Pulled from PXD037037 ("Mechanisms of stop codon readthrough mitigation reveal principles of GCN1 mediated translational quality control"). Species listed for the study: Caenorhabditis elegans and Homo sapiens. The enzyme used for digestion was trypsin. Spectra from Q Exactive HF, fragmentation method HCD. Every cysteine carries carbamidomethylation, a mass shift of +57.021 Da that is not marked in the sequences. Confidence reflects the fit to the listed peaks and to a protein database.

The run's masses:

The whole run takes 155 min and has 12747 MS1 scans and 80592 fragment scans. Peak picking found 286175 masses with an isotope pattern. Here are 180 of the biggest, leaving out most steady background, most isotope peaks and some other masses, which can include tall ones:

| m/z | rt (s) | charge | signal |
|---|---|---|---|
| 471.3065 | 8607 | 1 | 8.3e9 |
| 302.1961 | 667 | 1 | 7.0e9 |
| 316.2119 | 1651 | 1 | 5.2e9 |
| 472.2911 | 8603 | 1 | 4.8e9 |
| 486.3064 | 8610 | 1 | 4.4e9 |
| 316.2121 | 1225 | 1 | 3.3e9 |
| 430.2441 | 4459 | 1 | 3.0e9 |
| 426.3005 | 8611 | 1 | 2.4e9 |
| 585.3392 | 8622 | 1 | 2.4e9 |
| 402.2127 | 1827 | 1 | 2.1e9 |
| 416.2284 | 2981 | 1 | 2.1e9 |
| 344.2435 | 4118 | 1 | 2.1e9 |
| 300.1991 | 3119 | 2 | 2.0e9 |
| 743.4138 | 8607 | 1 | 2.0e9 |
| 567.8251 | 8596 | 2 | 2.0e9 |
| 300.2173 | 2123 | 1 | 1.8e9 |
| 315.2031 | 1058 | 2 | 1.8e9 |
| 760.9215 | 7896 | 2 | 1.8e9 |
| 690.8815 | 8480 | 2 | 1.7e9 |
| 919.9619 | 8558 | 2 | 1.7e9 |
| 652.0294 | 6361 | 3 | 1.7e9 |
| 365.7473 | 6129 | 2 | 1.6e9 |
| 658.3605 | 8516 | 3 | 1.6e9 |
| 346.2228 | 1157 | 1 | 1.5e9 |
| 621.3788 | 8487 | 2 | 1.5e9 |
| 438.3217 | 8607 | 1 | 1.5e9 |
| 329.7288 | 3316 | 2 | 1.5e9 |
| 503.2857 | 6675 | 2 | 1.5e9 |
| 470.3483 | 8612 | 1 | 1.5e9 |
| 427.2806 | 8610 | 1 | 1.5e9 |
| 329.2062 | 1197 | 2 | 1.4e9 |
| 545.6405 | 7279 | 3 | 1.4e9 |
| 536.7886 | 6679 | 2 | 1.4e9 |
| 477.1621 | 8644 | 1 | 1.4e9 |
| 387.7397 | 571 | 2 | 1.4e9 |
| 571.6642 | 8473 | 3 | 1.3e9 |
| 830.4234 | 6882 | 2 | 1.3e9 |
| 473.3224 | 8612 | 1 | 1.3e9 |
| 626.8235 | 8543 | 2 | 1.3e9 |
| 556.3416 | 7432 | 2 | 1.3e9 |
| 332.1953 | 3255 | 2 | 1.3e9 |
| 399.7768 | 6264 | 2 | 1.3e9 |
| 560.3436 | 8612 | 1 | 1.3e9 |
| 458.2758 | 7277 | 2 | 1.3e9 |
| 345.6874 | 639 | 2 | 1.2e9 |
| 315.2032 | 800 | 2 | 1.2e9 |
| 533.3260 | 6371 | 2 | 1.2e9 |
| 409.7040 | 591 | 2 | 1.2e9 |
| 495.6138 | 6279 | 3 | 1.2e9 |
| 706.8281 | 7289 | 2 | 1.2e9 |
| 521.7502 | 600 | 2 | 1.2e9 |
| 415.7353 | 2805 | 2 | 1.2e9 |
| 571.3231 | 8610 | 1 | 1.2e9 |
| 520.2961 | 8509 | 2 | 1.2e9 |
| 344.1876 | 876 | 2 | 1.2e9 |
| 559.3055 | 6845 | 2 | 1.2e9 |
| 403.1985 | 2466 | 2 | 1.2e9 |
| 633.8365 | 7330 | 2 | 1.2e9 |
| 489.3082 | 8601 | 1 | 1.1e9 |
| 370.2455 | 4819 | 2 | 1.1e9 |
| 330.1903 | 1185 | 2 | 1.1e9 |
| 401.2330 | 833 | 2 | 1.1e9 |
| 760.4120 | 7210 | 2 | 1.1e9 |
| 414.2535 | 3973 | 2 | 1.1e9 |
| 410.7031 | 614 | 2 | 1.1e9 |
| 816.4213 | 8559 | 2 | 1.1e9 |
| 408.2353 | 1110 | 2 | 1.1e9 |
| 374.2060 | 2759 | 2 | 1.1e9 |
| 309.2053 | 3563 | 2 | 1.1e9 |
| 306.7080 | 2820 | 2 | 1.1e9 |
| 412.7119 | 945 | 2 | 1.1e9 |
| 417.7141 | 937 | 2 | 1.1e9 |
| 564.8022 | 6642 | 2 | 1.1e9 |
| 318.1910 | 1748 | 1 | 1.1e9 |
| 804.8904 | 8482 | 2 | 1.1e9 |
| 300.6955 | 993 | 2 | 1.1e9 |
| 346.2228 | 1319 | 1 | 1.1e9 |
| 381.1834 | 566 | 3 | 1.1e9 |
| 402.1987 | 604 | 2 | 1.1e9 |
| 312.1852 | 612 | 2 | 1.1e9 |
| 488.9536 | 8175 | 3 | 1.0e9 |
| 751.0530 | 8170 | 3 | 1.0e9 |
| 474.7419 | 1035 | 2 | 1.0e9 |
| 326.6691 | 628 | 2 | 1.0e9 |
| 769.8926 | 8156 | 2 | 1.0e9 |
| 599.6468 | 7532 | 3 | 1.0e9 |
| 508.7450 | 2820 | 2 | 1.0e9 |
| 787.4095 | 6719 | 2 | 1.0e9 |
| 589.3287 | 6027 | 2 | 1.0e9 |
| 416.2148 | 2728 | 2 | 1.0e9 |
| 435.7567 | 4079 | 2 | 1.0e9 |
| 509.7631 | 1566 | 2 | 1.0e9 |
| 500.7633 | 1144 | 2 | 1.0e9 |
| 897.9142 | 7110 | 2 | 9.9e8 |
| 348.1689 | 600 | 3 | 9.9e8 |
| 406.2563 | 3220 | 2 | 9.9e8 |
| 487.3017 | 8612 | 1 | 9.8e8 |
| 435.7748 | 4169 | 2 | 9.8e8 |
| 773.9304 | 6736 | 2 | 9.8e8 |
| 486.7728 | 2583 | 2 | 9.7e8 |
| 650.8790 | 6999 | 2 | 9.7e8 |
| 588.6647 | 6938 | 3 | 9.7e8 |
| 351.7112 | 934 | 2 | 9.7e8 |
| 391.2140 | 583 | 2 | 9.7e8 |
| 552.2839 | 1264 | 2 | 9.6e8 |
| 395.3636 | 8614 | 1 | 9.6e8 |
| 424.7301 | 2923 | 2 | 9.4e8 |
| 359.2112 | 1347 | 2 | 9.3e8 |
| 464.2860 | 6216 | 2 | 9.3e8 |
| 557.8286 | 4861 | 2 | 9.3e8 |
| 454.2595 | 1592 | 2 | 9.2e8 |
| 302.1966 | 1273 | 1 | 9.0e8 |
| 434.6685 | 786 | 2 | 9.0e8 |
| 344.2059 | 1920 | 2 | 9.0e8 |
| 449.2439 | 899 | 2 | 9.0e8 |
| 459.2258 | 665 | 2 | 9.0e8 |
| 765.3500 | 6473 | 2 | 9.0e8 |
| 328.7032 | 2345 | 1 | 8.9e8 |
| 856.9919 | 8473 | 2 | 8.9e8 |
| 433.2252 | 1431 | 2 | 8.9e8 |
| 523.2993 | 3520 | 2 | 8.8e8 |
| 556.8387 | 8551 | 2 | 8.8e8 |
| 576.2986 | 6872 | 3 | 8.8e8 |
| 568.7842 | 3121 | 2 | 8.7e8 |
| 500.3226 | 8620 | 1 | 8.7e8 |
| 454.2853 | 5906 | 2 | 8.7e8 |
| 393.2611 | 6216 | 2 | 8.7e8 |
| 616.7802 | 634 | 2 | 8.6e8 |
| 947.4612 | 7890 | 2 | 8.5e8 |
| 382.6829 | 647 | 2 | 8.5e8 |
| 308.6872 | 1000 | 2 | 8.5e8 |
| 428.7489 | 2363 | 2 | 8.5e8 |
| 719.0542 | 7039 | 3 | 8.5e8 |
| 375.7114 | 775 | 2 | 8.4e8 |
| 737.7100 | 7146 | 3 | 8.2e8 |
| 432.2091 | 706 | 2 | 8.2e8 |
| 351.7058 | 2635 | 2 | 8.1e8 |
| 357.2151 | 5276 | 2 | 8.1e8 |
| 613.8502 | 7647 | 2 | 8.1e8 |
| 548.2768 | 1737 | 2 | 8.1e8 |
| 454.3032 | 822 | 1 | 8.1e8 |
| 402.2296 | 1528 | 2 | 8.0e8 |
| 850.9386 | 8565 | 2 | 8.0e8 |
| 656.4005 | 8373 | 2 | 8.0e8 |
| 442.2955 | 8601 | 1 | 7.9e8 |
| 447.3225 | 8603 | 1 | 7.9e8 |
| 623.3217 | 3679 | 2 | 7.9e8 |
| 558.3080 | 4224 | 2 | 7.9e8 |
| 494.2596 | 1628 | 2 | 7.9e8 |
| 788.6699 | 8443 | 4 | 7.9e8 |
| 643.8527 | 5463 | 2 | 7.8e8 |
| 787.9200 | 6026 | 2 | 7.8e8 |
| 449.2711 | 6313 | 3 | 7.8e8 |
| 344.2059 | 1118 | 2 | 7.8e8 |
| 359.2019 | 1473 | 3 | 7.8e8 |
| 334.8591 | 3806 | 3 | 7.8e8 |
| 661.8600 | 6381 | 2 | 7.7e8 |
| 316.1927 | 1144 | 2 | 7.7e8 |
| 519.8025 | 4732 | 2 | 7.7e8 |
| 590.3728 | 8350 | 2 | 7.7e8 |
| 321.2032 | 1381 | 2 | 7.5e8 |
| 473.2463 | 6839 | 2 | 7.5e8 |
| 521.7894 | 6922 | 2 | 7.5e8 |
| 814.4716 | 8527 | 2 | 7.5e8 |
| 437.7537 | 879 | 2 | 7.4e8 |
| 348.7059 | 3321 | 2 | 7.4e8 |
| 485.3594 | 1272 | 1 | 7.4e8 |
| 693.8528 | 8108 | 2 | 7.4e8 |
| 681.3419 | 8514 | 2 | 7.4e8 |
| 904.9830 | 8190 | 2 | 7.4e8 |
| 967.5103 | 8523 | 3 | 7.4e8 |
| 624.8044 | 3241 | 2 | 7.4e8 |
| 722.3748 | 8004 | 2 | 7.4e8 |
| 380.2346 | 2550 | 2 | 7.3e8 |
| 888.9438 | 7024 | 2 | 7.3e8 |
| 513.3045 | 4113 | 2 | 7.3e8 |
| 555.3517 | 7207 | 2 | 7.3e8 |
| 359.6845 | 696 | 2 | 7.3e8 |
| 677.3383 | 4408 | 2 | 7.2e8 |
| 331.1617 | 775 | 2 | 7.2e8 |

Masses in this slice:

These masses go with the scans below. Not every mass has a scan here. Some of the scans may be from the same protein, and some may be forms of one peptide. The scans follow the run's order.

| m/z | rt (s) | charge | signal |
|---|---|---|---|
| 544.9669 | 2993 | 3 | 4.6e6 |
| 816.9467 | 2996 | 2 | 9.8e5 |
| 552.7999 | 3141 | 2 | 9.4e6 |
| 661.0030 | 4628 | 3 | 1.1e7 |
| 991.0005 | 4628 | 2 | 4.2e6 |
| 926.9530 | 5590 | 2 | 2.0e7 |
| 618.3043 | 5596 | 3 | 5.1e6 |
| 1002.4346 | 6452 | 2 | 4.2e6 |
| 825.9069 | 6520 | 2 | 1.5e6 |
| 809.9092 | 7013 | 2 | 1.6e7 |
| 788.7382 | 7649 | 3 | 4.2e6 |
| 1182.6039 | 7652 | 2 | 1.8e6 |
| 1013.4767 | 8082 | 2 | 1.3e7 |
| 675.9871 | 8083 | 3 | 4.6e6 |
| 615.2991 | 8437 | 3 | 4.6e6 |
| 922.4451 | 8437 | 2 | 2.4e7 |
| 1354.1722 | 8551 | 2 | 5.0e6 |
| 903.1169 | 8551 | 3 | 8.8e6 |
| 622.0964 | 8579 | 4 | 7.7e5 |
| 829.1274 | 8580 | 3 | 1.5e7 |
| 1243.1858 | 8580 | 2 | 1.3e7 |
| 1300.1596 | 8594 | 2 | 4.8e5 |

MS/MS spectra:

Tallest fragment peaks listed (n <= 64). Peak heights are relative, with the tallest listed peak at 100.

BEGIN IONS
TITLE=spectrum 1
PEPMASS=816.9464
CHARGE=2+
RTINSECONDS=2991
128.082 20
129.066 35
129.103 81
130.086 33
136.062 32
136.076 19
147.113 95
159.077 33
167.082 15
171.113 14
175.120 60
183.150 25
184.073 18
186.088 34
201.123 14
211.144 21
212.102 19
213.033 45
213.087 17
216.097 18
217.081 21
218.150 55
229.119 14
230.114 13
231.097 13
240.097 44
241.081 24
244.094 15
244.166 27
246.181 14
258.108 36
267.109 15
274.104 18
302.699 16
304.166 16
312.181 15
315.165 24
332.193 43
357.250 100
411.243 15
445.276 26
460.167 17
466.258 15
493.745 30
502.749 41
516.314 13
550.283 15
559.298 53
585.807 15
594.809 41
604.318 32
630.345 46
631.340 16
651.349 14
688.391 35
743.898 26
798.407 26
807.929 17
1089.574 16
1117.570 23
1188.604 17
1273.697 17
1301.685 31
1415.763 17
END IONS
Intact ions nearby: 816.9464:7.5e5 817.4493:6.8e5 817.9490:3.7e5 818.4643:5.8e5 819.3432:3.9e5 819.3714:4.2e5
Possible peptides:
* EQPHREVQLALNAK - 0.99
Protein: Vitellogenin-4 (vit-4, P18947) (or a close relative)
Assignments:
y1	147.113
y2	218.150
y3	332.193
y4	445.276
y5	516.314
y12^2	688.391
b2	258.108
b8^2	502.749
b9	1117.570
b9^2	559.298
b10	1188.604
b10^2	594.809
b11	1301.685
b11^2	651.349
b13^2	743.898
y1-H2O	129.103
y1-NH3	130.086
y2-NH3	201.123
y3-NH3	315.165
b2-H2O	240.097
b2-NH3	241.081
b8-H2O^2	493.745
b9-H2O^2	550.283
b10-H2O^2	585.807
a2	230.114
a9	1089.574
a11	1273.697
precursor-H2O^2	807.929
internal NA	186.088
internal EV	229.119

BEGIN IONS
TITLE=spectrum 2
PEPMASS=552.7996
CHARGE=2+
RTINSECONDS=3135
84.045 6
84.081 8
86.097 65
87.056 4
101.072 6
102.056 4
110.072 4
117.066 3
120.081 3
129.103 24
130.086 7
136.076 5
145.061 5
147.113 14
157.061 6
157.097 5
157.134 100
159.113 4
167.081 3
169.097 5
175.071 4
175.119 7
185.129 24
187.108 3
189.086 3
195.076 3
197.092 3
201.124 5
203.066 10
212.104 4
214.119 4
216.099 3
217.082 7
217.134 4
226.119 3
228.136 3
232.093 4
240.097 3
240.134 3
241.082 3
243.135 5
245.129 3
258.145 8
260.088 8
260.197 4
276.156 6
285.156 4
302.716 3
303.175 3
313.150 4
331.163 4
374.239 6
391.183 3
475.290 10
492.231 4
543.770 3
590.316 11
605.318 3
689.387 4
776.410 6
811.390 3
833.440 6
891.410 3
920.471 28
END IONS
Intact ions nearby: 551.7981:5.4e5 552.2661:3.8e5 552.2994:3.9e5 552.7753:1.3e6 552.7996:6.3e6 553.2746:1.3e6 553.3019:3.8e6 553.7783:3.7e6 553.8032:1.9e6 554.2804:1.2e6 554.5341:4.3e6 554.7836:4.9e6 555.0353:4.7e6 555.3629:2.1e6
Possible peptides:
* AISGSVDTNLK - 0.99
Protein: Ribosome biogenesis protein WDR12 homolog (wdr-12, P91343)
Assignments:
y1	147.113
y2	260.197
y3	374.239
y4	475.290
y5	590.316
y6	689.387
y7	776.410
y8	833.440
y9	920.471
b2	185.129
y1-H2O	129.103
y1-NH3	130.086
a2	157.134
internal SG-CO	117.066
internal SG	145.061
internal SV-CO	159.113
internal SV-H2O	169.097
internal SV	187.108
internal DT-CO	189.086
internal IS	201.124
internal TN	216.099
internal DT	217.082
internal NL	228.136
internal SGS	232.093
internal ISG-H2O	240.134
internal ISG	258.145
internal SGSV	331.163
immonium K-NH3	84.081
immonium L/I	86.097
immonium N	87.056

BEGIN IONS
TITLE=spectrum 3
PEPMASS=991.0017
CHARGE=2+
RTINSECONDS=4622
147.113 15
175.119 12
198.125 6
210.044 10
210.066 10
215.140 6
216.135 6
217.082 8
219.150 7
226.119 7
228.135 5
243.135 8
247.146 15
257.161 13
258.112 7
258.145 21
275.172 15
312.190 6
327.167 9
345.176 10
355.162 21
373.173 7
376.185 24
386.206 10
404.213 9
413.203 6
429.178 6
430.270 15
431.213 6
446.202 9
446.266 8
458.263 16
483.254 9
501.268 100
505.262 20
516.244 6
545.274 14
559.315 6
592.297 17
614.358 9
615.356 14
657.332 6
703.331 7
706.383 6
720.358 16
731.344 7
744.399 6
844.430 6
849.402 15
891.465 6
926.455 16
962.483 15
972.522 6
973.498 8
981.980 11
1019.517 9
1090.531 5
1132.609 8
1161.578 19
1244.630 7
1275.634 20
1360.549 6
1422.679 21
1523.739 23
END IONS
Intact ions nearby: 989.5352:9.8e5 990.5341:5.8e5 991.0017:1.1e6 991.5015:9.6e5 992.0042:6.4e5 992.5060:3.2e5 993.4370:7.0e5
Possible peptides:
* KSEITFNAQLEQSTEQK - 0.99
Protein: Vitellogenin-4 (vit-4, P18947) (or a close relative)
Assignments:
y1	147.113
y2	275.172
y3	404.213
y4	505.262
y5	592.297
y6	720.358
y7	849.402
y8	962.483
y9	1090.531
y10	1161.578
y11	1275.634
y12	1422.679
y13	1523.739
b2	216.135
b3	345.176
b4	458.263
b5	559.315
b6	706.383
b8	891.465
b9	1019.517
b10	1132.609
y2-H2O	257.161
y2-NH3	258.145
y3-H2O	386.206
y6-NH3	703.331
b2-H2O	198.125
b3-H2O	327.167
b11-NH3	1244.630
a4	430.270
precursor-H2O^2	981.980
internal IT	215.140
internal SE	217.082
internal EI	243.135
internal SEIT	431.213

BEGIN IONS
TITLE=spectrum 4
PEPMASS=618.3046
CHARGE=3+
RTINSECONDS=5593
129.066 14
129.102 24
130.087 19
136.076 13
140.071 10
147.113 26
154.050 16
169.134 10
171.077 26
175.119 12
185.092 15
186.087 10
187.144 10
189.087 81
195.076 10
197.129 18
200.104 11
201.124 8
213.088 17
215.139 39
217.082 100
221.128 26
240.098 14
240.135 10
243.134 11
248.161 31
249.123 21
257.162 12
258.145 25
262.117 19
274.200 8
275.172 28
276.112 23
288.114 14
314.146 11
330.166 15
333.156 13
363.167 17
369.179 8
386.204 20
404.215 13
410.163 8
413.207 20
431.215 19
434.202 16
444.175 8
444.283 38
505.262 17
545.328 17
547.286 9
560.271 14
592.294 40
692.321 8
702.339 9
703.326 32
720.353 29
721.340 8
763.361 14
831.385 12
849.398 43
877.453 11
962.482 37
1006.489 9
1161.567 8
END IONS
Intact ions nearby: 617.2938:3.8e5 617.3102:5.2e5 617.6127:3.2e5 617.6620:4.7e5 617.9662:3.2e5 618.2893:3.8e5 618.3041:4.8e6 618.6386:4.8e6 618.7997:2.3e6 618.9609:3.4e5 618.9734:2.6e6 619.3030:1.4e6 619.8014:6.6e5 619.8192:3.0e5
Against scan 3, the neutral mass is about 128.10 Da lighter. The peaks in common include that scan's y2, y3, y4, y5, y6, y7, y8 and y10. Shifted by that mass: scan 3's b3 to 217.082 (b2 here), b4 to 330.166 (b3 here), b5 to 431.215 (b4 here), b8 to 763.361 (b7 here).
Possible peptides:
* SEITFNAQLEQSTEQK - 0.99
Protein: Vitellogenin-4 (vit-4, P18947) (or a close relative)
Assignments:
y1	147.113
y2	275.172
y3	404.215
y4	505.262
y5	592.294
y6	720.353
y7	849.398
y8	962.482
y10	1161.567
b2	217.082
b3	330.166
b4	431.215
b6	692.321
b7	763.361
y1-H2O	129.102
y1-NH3	130.087
y2-H2O	257.162
y2-NH3	258.145
y3-H2O	386.204
y6-H2O	702.339
y6-NH3	703.326
y7-H2O	831.385
b4-H2O	413.207
b5-H2O	560.271
a2	189.087
internal NA	186.087
internal IT-CO	187.144
internal IT-H2O	197.129
internal AQ	200.104
internal IT	215.139
internal TF-CO	221.128
internal EI	243.134
internal TF	249.123
internal FN	262.117
internal NAQ	314.146
internal FNA	333.156
internal TFN	363.167
internal TFNA	434.202

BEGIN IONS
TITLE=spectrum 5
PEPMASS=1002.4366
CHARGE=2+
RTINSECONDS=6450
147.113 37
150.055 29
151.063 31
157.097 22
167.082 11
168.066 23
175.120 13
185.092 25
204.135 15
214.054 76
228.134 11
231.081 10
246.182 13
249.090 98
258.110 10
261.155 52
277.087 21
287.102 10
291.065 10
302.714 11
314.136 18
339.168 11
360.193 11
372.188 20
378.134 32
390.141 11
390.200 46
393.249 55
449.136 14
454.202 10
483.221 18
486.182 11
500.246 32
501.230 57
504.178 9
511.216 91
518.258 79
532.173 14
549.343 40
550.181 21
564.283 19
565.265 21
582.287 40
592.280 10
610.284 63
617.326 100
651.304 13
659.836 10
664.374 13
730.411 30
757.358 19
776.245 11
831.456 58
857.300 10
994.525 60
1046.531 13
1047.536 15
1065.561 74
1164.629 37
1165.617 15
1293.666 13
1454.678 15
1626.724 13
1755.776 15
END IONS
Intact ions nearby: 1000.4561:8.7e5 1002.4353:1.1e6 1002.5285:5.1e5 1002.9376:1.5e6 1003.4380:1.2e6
Possible peptides: unknown

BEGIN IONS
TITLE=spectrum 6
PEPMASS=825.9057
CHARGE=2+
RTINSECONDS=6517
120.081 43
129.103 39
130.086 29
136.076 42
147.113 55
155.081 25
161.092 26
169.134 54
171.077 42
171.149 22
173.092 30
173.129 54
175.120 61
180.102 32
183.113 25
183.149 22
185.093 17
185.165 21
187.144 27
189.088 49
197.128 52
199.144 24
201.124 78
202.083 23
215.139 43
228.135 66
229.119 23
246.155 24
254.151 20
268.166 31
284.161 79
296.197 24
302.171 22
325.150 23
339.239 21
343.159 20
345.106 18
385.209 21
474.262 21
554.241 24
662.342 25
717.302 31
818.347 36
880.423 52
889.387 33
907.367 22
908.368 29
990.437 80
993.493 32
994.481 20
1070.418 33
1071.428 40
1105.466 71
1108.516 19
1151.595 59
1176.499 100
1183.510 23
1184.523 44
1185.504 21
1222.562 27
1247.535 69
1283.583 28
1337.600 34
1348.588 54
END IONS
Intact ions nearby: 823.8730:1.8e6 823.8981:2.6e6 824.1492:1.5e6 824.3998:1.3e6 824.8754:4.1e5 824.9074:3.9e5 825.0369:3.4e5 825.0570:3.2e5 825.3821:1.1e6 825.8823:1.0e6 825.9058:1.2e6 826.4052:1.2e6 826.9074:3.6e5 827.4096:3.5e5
Possible peptides:
* LSIDNDIW[+31.9898]STNNVK - 0.90
Protein: MICOS complex subunit MIC13 (CELE_W04C9.2, Q9TZE0)
Assignments:
y1	147.113
y4	474.262
y6	662.342
y7	880.423
y8	993.493
y9	1108.516
y10	1222.562
y11	1337.600
b2	201.124
y1-H2O	129.103
y1-NH3	130.086
b2-H2O	183.113
b3-H2O	296.197
a2	173.129
internal IDN	343.159

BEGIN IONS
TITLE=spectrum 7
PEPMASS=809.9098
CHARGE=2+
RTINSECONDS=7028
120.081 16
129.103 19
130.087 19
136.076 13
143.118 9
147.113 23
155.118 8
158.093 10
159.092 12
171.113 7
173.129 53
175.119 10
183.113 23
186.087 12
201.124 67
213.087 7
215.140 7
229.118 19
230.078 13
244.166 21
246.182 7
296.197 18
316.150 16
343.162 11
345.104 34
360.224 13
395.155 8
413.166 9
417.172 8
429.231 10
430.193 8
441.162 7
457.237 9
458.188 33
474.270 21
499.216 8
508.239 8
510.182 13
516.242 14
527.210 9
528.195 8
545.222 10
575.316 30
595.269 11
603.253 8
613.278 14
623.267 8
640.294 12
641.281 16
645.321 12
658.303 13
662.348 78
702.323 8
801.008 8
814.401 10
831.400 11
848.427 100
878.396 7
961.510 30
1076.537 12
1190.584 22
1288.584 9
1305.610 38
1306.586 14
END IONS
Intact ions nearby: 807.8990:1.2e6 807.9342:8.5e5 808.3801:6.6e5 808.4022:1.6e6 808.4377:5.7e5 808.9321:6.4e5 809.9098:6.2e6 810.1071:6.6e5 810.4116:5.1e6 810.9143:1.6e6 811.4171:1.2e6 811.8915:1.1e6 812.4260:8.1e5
Compared with scan 6, this peptide measures about 31.99 Da lighter. Shared peaks include scan 6's b2, y1, y4 and y6. Moved by the same mass: scan 6's y7 to 848.427, y8 to 961.510, y9 to 1076.537, y10 to 1190.584, y11 to 1305.610.
Possible peptides:
* LSIDNDIWSTNNVK - 0.99
Protein: MICOS complex subunit MIC13 (CELE_W04C9.2, Q9TZE0)
Assignments:
y1	147.113
y2	246.182
y3	360.224
y4	474.270
y5	575.316
y6	662.348
y7	848.427
y8	961.510
y9	1076.537
y10	1190.584
y11	1305.610
b2	201.124
b4	429.231
b6	658.303
y1-H2O	129.103
y1-NH3	130.087
y4-NH3	457.237
y6-NH3	645.321
y7-NH3	831.400
y11-NH3	1288.584
b2-H2O	183.113
b3-H2O	296.197
b6-H2O	640.294
b6-NH3	641.281
a2	173.129
internal ID	229.118
internal DN	230.078
internal SID	316.150
internal IDN	343.162
internal DND	345.104
internal STNN	417.172
internal SIDN	430.193
internal IDND	458.188
immonium W	159.092

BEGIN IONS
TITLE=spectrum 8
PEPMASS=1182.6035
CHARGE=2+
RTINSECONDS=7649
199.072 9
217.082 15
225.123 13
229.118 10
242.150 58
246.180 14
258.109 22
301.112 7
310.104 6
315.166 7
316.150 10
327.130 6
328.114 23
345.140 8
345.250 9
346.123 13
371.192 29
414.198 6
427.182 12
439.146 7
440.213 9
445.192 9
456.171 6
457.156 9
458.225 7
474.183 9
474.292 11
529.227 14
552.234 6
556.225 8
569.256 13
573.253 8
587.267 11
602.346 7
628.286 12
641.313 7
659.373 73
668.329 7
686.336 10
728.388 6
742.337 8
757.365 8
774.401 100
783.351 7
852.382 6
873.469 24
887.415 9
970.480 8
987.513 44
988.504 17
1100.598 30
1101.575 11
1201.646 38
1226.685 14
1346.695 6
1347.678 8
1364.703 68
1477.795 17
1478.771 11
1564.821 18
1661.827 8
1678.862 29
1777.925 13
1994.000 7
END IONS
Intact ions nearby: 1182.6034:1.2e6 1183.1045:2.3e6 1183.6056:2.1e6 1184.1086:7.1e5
Possible peptides:
* LQESEVNSIYTLNVN[+0.9840]GQEVVK - 0.99
Protein: Vitellogenin-4 (vit-4, P18947)
Assignments:
y2	246.180
y3	345.250
y4	474.292
y5	602.346
y6	659.373
y7	774.401
y8	873.469
y9	987.513
y10	1100.598
y11	1201.646
y12	1364.703
y13	1477.795
y14	1564.821
y15	1678.862
y16	1777.925
y18	1994.000
b2	242.150
b3	371.192
b4	458.225
b5	587.267
b6	686.336
b8	887.415
y7-NH3	757.365
y9-NH3	970.480
y12-H2O	1346.695
y12-NH3	1347.678
y15-NH3	1661.827
y18-H2O^2	988.504
b2-NH3	225.123
b4-H2O	440.213
b5-H2O	569.256
b6-H2O	668.329
b7-NH3	783.351
internal ES-H2O	199.072
internal ES	217.082
internal EV	229.118
internal QE	258.109
internal N[+0.9840]GQ	301.112
internal NSI	315.166
internal SEV	316.150
internal QES-H2O	327.130
internal ESE-H2O	328.114
internal QES	345.140
internal ESE	346.123
internal GQEV	414.198
internal ESEV	445.192
internal QESE	474.183

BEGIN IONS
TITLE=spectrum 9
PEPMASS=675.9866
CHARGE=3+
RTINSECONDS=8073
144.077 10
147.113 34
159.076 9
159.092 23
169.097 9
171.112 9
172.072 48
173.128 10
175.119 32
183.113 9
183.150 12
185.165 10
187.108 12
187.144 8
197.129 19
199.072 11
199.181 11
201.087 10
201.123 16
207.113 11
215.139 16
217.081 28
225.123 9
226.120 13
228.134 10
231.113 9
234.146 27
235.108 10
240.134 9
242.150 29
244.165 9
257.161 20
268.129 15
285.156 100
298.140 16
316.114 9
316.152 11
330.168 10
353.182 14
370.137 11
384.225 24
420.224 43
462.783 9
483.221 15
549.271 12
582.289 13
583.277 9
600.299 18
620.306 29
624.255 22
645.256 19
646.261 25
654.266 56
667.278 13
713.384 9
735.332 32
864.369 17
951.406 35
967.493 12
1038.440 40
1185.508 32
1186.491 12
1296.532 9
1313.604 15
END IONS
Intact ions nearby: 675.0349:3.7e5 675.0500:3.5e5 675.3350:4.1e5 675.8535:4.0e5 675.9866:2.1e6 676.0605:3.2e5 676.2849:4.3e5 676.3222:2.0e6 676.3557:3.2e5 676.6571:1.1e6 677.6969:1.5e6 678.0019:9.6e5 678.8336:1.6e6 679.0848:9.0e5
Possible peptides:
* NGLVSEIQFSSEDAEWSK - 0.99
Protein: Vitellogenin-4 (vit-4, P18947) (or a close relative)
Assignments:
y1	147.113
y2	234.146
y3	420.224
y4	549.271
y5	620.306
y6	735.332
y7	864.369
y8	951.406
y9	1038.440
y10	1185.508
b2	172.072
b3	285.156
b4	384.225
b6	600.299
b7	713.384
y11-NH3	1296.532
b3-NH3	268.129
b6-H2O	582.289
b6-NH3	583.277
a2	144.077
a3	257.161
internal VS-H2O	169.097
internal GL	171.112
internal VS	187.108
internal SE-H2O	199.072
internal AE	201.087
internal FS-CO	207.113
internal SE	217.081
internal FS	235.108
internal IQ	242.150
internal VSE-H2O	298.140
internal EDA	316.114
internal VSE	316.152
internal SEI	330.168
immonium W	159.092

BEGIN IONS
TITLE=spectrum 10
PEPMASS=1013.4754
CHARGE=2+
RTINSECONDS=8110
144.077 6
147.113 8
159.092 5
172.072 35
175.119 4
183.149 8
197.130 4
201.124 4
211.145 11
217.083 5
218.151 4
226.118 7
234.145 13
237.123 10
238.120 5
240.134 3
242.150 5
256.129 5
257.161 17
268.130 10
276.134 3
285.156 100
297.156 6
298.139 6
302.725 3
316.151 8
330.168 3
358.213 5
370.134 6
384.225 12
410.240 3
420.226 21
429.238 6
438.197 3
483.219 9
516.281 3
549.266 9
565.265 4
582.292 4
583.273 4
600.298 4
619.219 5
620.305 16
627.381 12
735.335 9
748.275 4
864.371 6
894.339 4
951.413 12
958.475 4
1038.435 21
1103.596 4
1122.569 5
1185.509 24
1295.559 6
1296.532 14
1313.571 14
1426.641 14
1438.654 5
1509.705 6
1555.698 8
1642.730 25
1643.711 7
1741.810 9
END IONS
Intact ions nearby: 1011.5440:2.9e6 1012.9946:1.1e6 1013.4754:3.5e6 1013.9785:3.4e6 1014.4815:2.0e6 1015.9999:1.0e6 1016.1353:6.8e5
The same neutral mass as scan 9, in a different charge state. Shared peaks include that scan's y3, y4, y5, y6, y7, y8, y9 and y10.
Possible peptides:
* NGLVSEIQFSSEDAEWSK - 0.99
Protein: Vitellogenin-4 (vit-4, P18947) (or a close relative)
Assignments:
y1	147.113
y2	234.145
y3	420.226
y4	549.266
y5	620.305
y6	735.335
y7	864.371
y8	951.413
y9	1038.435
y10	1185.509
y11	1313.571
y12	1426.641
y13	1555.698
y14	1642.730
y15	1741.810
b2	172.072
b3	285.156
b4	384.225
b6	600.298
y11-H2O	1295.559
y11-NH3	1296.532
b3-NH3	268.130
b6-H2O	582.292
b6-NH3	583.273
a2	144.077
a3	257.161
internal SE	217.083
internal IQ	242.150
internal QF	276.134
internal VSE-H2O	298.139
internal VSE	316.151
internal SEI	330.168
internal LVSE	429.238
immonium W	159.092

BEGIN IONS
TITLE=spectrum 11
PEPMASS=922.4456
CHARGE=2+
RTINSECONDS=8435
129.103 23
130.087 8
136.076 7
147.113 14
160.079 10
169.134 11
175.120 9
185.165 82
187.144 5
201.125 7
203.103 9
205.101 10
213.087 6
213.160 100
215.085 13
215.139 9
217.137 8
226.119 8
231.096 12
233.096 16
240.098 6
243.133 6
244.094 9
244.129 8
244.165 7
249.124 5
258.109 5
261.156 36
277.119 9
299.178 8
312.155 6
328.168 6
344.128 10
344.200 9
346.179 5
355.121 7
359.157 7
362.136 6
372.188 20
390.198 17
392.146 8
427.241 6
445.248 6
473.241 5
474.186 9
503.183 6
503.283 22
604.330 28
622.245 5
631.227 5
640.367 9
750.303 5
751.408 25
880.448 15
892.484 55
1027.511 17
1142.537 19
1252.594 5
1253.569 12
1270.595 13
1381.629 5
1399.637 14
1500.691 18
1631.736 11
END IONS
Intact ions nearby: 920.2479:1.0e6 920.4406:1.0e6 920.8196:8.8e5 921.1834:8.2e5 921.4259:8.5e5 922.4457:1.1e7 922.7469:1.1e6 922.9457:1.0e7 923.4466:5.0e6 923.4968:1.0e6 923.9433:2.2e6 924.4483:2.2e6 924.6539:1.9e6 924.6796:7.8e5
Possible peptides:
* VLMTEQDFEFTLENK - 0.99
Protein: Vitellogenin-4 (vit-4, P18947) (or a close relative)
Assignments:
y1	147.113
y2	261.156
y3	390.198
y4	503.283
y5	604.330
y7	880.448
y8	1027.511
y9	1142.537
y10	1270.595
y11	1399.637
y12	1500.691
y13	1631.736
b2	213.160
b3	344.200
b4	445.248
y1-H2O	129.103
y1-NH3	130.087
y2-NH3	244.129
y3-H2O	372.188
y10-H2O	1252.594
y10-NH3	1253.569
y11-H2O	1381.629
b4-H2O	427.241
a2	185.165
internal TL-CO	187.144
internal TE-CO	203.103
internal MT-CO	205.101
internal TE-H2O	213.087
internal MT-H2O	215.085
internal TL	215.139
internal TE	231.096
internal MT	233.096
internal EQ-H2O	240.098
internal LE	243.133
internal QD	244.094
internal FT	249.124
internal EQ	258.109
internal FE	277.119
internal LMT-H2O	328.168
internal MTE-H2O	344.128
internal LMT	346.179
internal TEQ	359.157
internal MTE	362.136
internal DFE	392.146
internal TEQD	474.186

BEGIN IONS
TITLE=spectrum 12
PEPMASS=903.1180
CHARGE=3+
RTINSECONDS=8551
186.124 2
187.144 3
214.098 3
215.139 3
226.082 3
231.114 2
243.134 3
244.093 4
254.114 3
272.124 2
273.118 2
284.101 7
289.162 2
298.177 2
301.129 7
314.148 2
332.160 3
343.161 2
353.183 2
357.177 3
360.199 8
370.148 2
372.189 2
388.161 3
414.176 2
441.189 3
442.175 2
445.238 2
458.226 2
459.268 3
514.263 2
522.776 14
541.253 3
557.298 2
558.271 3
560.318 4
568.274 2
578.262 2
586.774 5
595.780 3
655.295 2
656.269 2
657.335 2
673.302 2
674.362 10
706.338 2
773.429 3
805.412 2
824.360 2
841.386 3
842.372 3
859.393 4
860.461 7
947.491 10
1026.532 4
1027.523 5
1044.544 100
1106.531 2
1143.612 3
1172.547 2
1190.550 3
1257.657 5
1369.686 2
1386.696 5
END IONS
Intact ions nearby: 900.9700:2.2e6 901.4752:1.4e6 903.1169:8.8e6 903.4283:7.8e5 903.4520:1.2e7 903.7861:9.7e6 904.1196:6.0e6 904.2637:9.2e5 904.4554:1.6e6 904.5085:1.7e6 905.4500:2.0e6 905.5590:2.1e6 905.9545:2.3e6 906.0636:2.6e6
Possible peptides:
* WNSAVDSVFTTIENVPSSVNTVANR - 0.99
Protein: MICOS complex subunit MIC13 (CELE_W04C9.2, Q9TZE0)
Assignments:
y2	289.162
y3	360.199
y4	459.268
y5	560.318
y6	674.362
y7	773.429
y8	860.461
y9	947.491
y10	1044.544
y10^2	522.776
y11	1143.612
y12	1257.657
y13	1386.696
b2	301.129
b3	388.161
b5	558.271
b6	673.302
b8	859.393
y6-NH3	657.335
y10-H2O	1026.532
y10-NH3	1027.523
y10-NH3^2	514.263
y13-NH3	1369.686
b2-NH3	284.101
b3-H2O	370.148
b4-H2O	441.189
b4-NH3	442.175
b6-NH3	656.269
b8-H2O	841.386
b8-NH3	842.372
b11-H2O	1190.550
internal TI-CO	187.144
internal TI	215.139
internal EN-H2O	226.082
internal IE	243.134
internal EN	244.093
internal PSS-H2O	254.114
internal PSS	272.124
internal NSA	273.118
internal ENV	343.161
internal IEN	357.177
internal NSAV	372.189
internal TIEN	458.226

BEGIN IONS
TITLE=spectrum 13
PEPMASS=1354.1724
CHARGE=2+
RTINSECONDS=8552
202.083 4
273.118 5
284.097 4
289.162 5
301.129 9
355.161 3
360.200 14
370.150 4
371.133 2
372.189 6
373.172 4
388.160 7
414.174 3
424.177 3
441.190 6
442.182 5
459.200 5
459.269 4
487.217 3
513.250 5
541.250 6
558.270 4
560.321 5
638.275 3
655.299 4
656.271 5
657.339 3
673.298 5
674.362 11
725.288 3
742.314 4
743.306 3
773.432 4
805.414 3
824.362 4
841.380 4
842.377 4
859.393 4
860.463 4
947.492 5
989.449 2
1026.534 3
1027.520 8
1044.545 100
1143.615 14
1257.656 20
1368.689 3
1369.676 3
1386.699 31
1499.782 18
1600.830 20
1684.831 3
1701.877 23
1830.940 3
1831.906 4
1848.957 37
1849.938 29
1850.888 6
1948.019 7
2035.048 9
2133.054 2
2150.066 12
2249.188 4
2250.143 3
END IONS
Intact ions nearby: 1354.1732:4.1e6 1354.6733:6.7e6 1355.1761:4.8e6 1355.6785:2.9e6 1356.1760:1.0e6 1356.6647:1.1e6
The same neutral mass as scan 12, in a different charge state and at about the same time. Shared peaks include scan 12's y6, y7, y8, y9, y10, y11, y12 and y13.
Possible peptides:
* WNSAVDSVFTTIENVPSSVNTVANR - 0.99
Protein: MICOS complex subunit MIC13 (CELE_W04C9.2, Q9TZE0)
Assignments:
y2	289.162
y3	360.200
y4	459.269
y5	560.321
y6	674.362
y7	773.432
y8	860.463
y9	947.492
y10	1044.545
y11	1143.615
y12	1257.656
y13	1386.699
y14	1499.782
y15	1600.830
y16	1701.877
y17	1848.957
y18	1948.019
y19	2035.048
y20	2150.066
b2	301.129
b3	388.160
b4	459.200
b5	558.270
b6	673.298
b8	859.393
y6-NH3	657.339
y10-H2O	1026.534
y10-NH3	1027.520
y13-H2O	1368.689
y13-NH3	1369.676
y17-H2O	1830.940
y17-NH3	1831.906
y20-NH3	2133.054
b3-H2O	370.150
b3-NH3	371.133
b4-H2O	441.190
b6-NH3	656.271
b7-H2O	742.314
b7-NH3	743.306
b8-H2O	841.380
b8-NH3	842.377
b9-NH3	989.449
internal NS	202.083
internal NSA	273.118
internal NSAV	372.189
internal SAVD	373.172

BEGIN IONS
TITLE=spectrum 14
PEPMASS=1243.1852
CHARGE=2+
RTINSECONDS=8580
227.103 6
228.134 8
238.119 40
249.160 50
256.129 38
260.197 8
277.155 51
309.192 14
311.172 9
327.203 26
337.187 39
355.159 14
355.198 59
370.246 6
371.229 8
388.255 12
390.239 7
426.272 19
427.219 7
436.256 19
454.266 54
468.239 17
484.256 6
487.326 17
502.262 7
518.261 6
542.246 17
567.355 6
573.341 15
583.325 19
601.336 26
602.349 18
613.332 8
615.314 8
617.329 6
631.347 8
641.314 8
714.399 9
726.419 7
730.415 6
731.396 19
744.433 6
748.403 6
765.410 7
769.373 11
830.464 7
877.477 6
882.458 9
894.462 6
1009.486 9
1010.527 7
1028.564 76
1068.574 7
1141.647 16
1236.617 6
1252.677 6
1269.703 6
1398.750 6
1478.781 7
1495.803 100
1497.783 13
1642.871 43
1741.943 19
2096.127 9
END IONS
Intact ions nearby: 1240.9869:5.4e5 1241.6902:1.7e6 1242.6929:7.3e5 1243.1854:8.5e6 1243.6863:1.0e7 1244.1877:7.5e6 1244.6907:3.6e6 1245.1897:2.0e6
Possible peptides:
* YILPGTVVFPEQLPTVEDVQLK - 0.99
Protein: MICOS complex subunit MIC13 (CELE_W04C9.2, Q9TZE0)
Assignments:
y2	260.197
y3	388.255
y4	487.326
y5	602.349
y6	731.396
y7	830.464
y9	1028.564
y10	1141.647
y11	1269.703
y12	1398.750
y13	1495.803
y13^2	748.403
y14	1642.871
y15	1741.943
y19	2096.127
b2	277.155
b3	390.239
b7	744.433
y3-H2O	370.246
y3-NH3	371.229
y11-NH3	1252.677
y13-NH3	1478.781
b7-H2O	726.419
a2	249.160
internal PE	227.103
internal VQ	228.134
internal PGT-H2O	238.119
internal PGT	256.129
internal PEQ	355.159
internal PGTV	355.198
internal PTVE	427.219
internal PGTVV	454.266
internal PTVED	542.246
internal PGTVVF	601.336
internal PTVEDV	641.314

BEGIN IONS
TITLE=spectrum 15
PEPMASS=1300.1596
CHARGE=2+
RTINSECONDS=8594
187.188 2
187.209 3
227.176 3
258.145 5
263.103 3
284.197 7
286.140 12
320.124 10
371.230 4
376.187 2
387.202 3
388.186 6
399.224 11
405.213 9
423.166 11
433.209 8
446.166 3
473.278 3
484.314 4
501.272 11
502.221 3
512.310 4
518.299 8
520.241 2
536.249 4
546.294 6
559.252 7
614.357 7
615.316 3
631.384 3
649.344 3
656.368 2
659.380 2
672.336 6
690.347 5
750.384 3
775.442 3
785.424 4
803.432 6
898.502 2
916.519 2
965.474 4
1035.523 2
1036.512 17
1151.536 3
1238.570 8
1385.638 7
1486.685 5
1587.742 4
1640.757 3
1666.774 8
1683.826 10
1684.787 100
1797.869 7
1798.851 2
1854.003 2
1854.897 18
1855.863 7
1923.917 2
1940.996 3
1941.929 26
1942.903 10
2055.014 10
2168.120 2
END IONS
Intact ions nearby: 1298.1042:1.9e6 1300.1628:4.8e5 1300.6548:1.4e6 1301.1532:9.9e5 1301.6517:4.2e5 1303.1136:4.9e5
Possible peptides:
* FDGLLLSGLPTTFSDASQTLISCR - 0.90
Protein: Vitellogenin-4 (vit-4, P18947) (or a close relative)
Assignments:
y9	1035.523
y15	1683.826
b2	263.103
b3	320.124
b4	433.209
b5	546.294
b6	659.380
b8	803.432
b9	916.519
y15-NH3	1666.774
y18-NH3	1923.917
b8-H2O	785.424
b9-H2O	898.502
a4	405.213
a5	518.299
a6	631.384
a8	775.442

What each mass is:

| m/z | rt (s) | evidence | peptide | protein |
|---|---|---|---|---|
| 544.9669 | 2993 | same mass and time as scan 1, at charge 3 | EQPHREVQLALNAK | vit-4 (or a close relative) |
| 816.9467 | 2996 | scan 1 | EQPHREVQLALNAK | vit-4 (or a close relative) |
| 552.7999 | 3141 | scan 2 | AISGSVDTNLK | wdr-12 |
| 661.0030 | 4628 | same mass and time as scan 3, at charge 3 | KSEITFNAQLEQSTEQK | vit-4 (or a close relative) |
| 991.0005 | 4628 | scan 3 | KSEITFNAQLEQSTEQK | vit-4 (or a close relative) |
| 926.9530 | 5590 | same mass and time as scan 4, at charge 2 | SEITFNAQLEQSTEQK | vit-4 (or a close relative) |
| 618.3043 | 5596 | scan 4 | SEITFNAQLEQSTEQK | vit-4 (or a close relative) |
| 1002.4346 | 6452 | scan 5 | unknown | - |
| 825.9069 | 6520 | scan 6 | LSIDNDIW[+31.9898]STNNVK | MICOS complex subunit MIC13 (Q9TZE0) |
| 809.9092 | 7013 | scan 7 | LSIDNDIWSTNNVK | MICOS complex subunit MIC13 (Q9TZE0) |
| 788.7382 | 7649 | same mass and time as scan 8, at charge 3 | LQESEVNSIYTLNVN[+0.9840]GQEVVK | vit-4 |
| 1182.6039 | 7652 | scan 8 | LQESEVNSIYTLNVN[+0.9840]GQEVVK | vit-4 |
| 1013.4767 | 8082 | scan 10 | NGLVSEIQFSSEDAEWSK | vit-4 (or a close relative) |
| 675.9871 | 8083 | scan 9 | NGLVSEIQFSSEDAEWSK | vit-4 (or a close relative) |
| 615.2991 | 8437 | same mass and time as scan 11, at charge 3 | VLMTEQDFEFTLENK | vit-4 (or a close relative) |
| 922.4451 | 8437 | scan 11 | VLMTEQDFEFTLENK | vit-4 (or a close relative) |
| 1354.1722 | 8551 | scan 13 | WNSAVDSVFTTIENVPSSVNTVANR | MICOS complex subunit MIC13 (Q9TZE0) |
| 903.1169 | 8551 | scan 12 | WNSAVDSVFTTIENVPSSVNTVANR | MICOS complex subunit MIC13 (Q9TZE0) |
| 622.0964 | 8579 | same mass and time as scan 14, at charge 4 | YILPGTVVFPEQLPTVEDVQLK | MICOS complex subunit MIC13 (Q9TZE0) |
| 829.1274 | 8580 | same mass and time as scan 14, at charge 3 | YILPGTVVFPEQLPTVEDVQLK | MICOS complex subunit MIC13 (Q9TZE0) |
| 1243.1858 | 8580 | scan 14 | YILPGTVVFPEQLPTVEDVQLK | MICOS complex subunit MIC13 (Q9TZE0) |
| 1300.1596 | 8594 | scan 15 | FDGLLLSGLPTTFSDASQTLISCR | vit-4 (or a close relative) |

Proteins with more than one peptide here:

- Scans 1, 3, 4, 8, 9, 10, 11 and 15: 7 peptides of Vitellogenin-4 (vit-4, P18947). These scans cover residues 34-57, 117-134, 247-267, 1000-1014, 1145-1158 and 1164-1180 of its 1603 residues. 6 of the peptides could also come from a close relative.
- Scans 6, 7, 12, 13 and 14: 3 peptides of MICOS complex subunit MIC13 (CELE_W04C9.2, Q9TZE0). These scans cover residues 23-36, 47-68 and 73-97 of its 102 residues.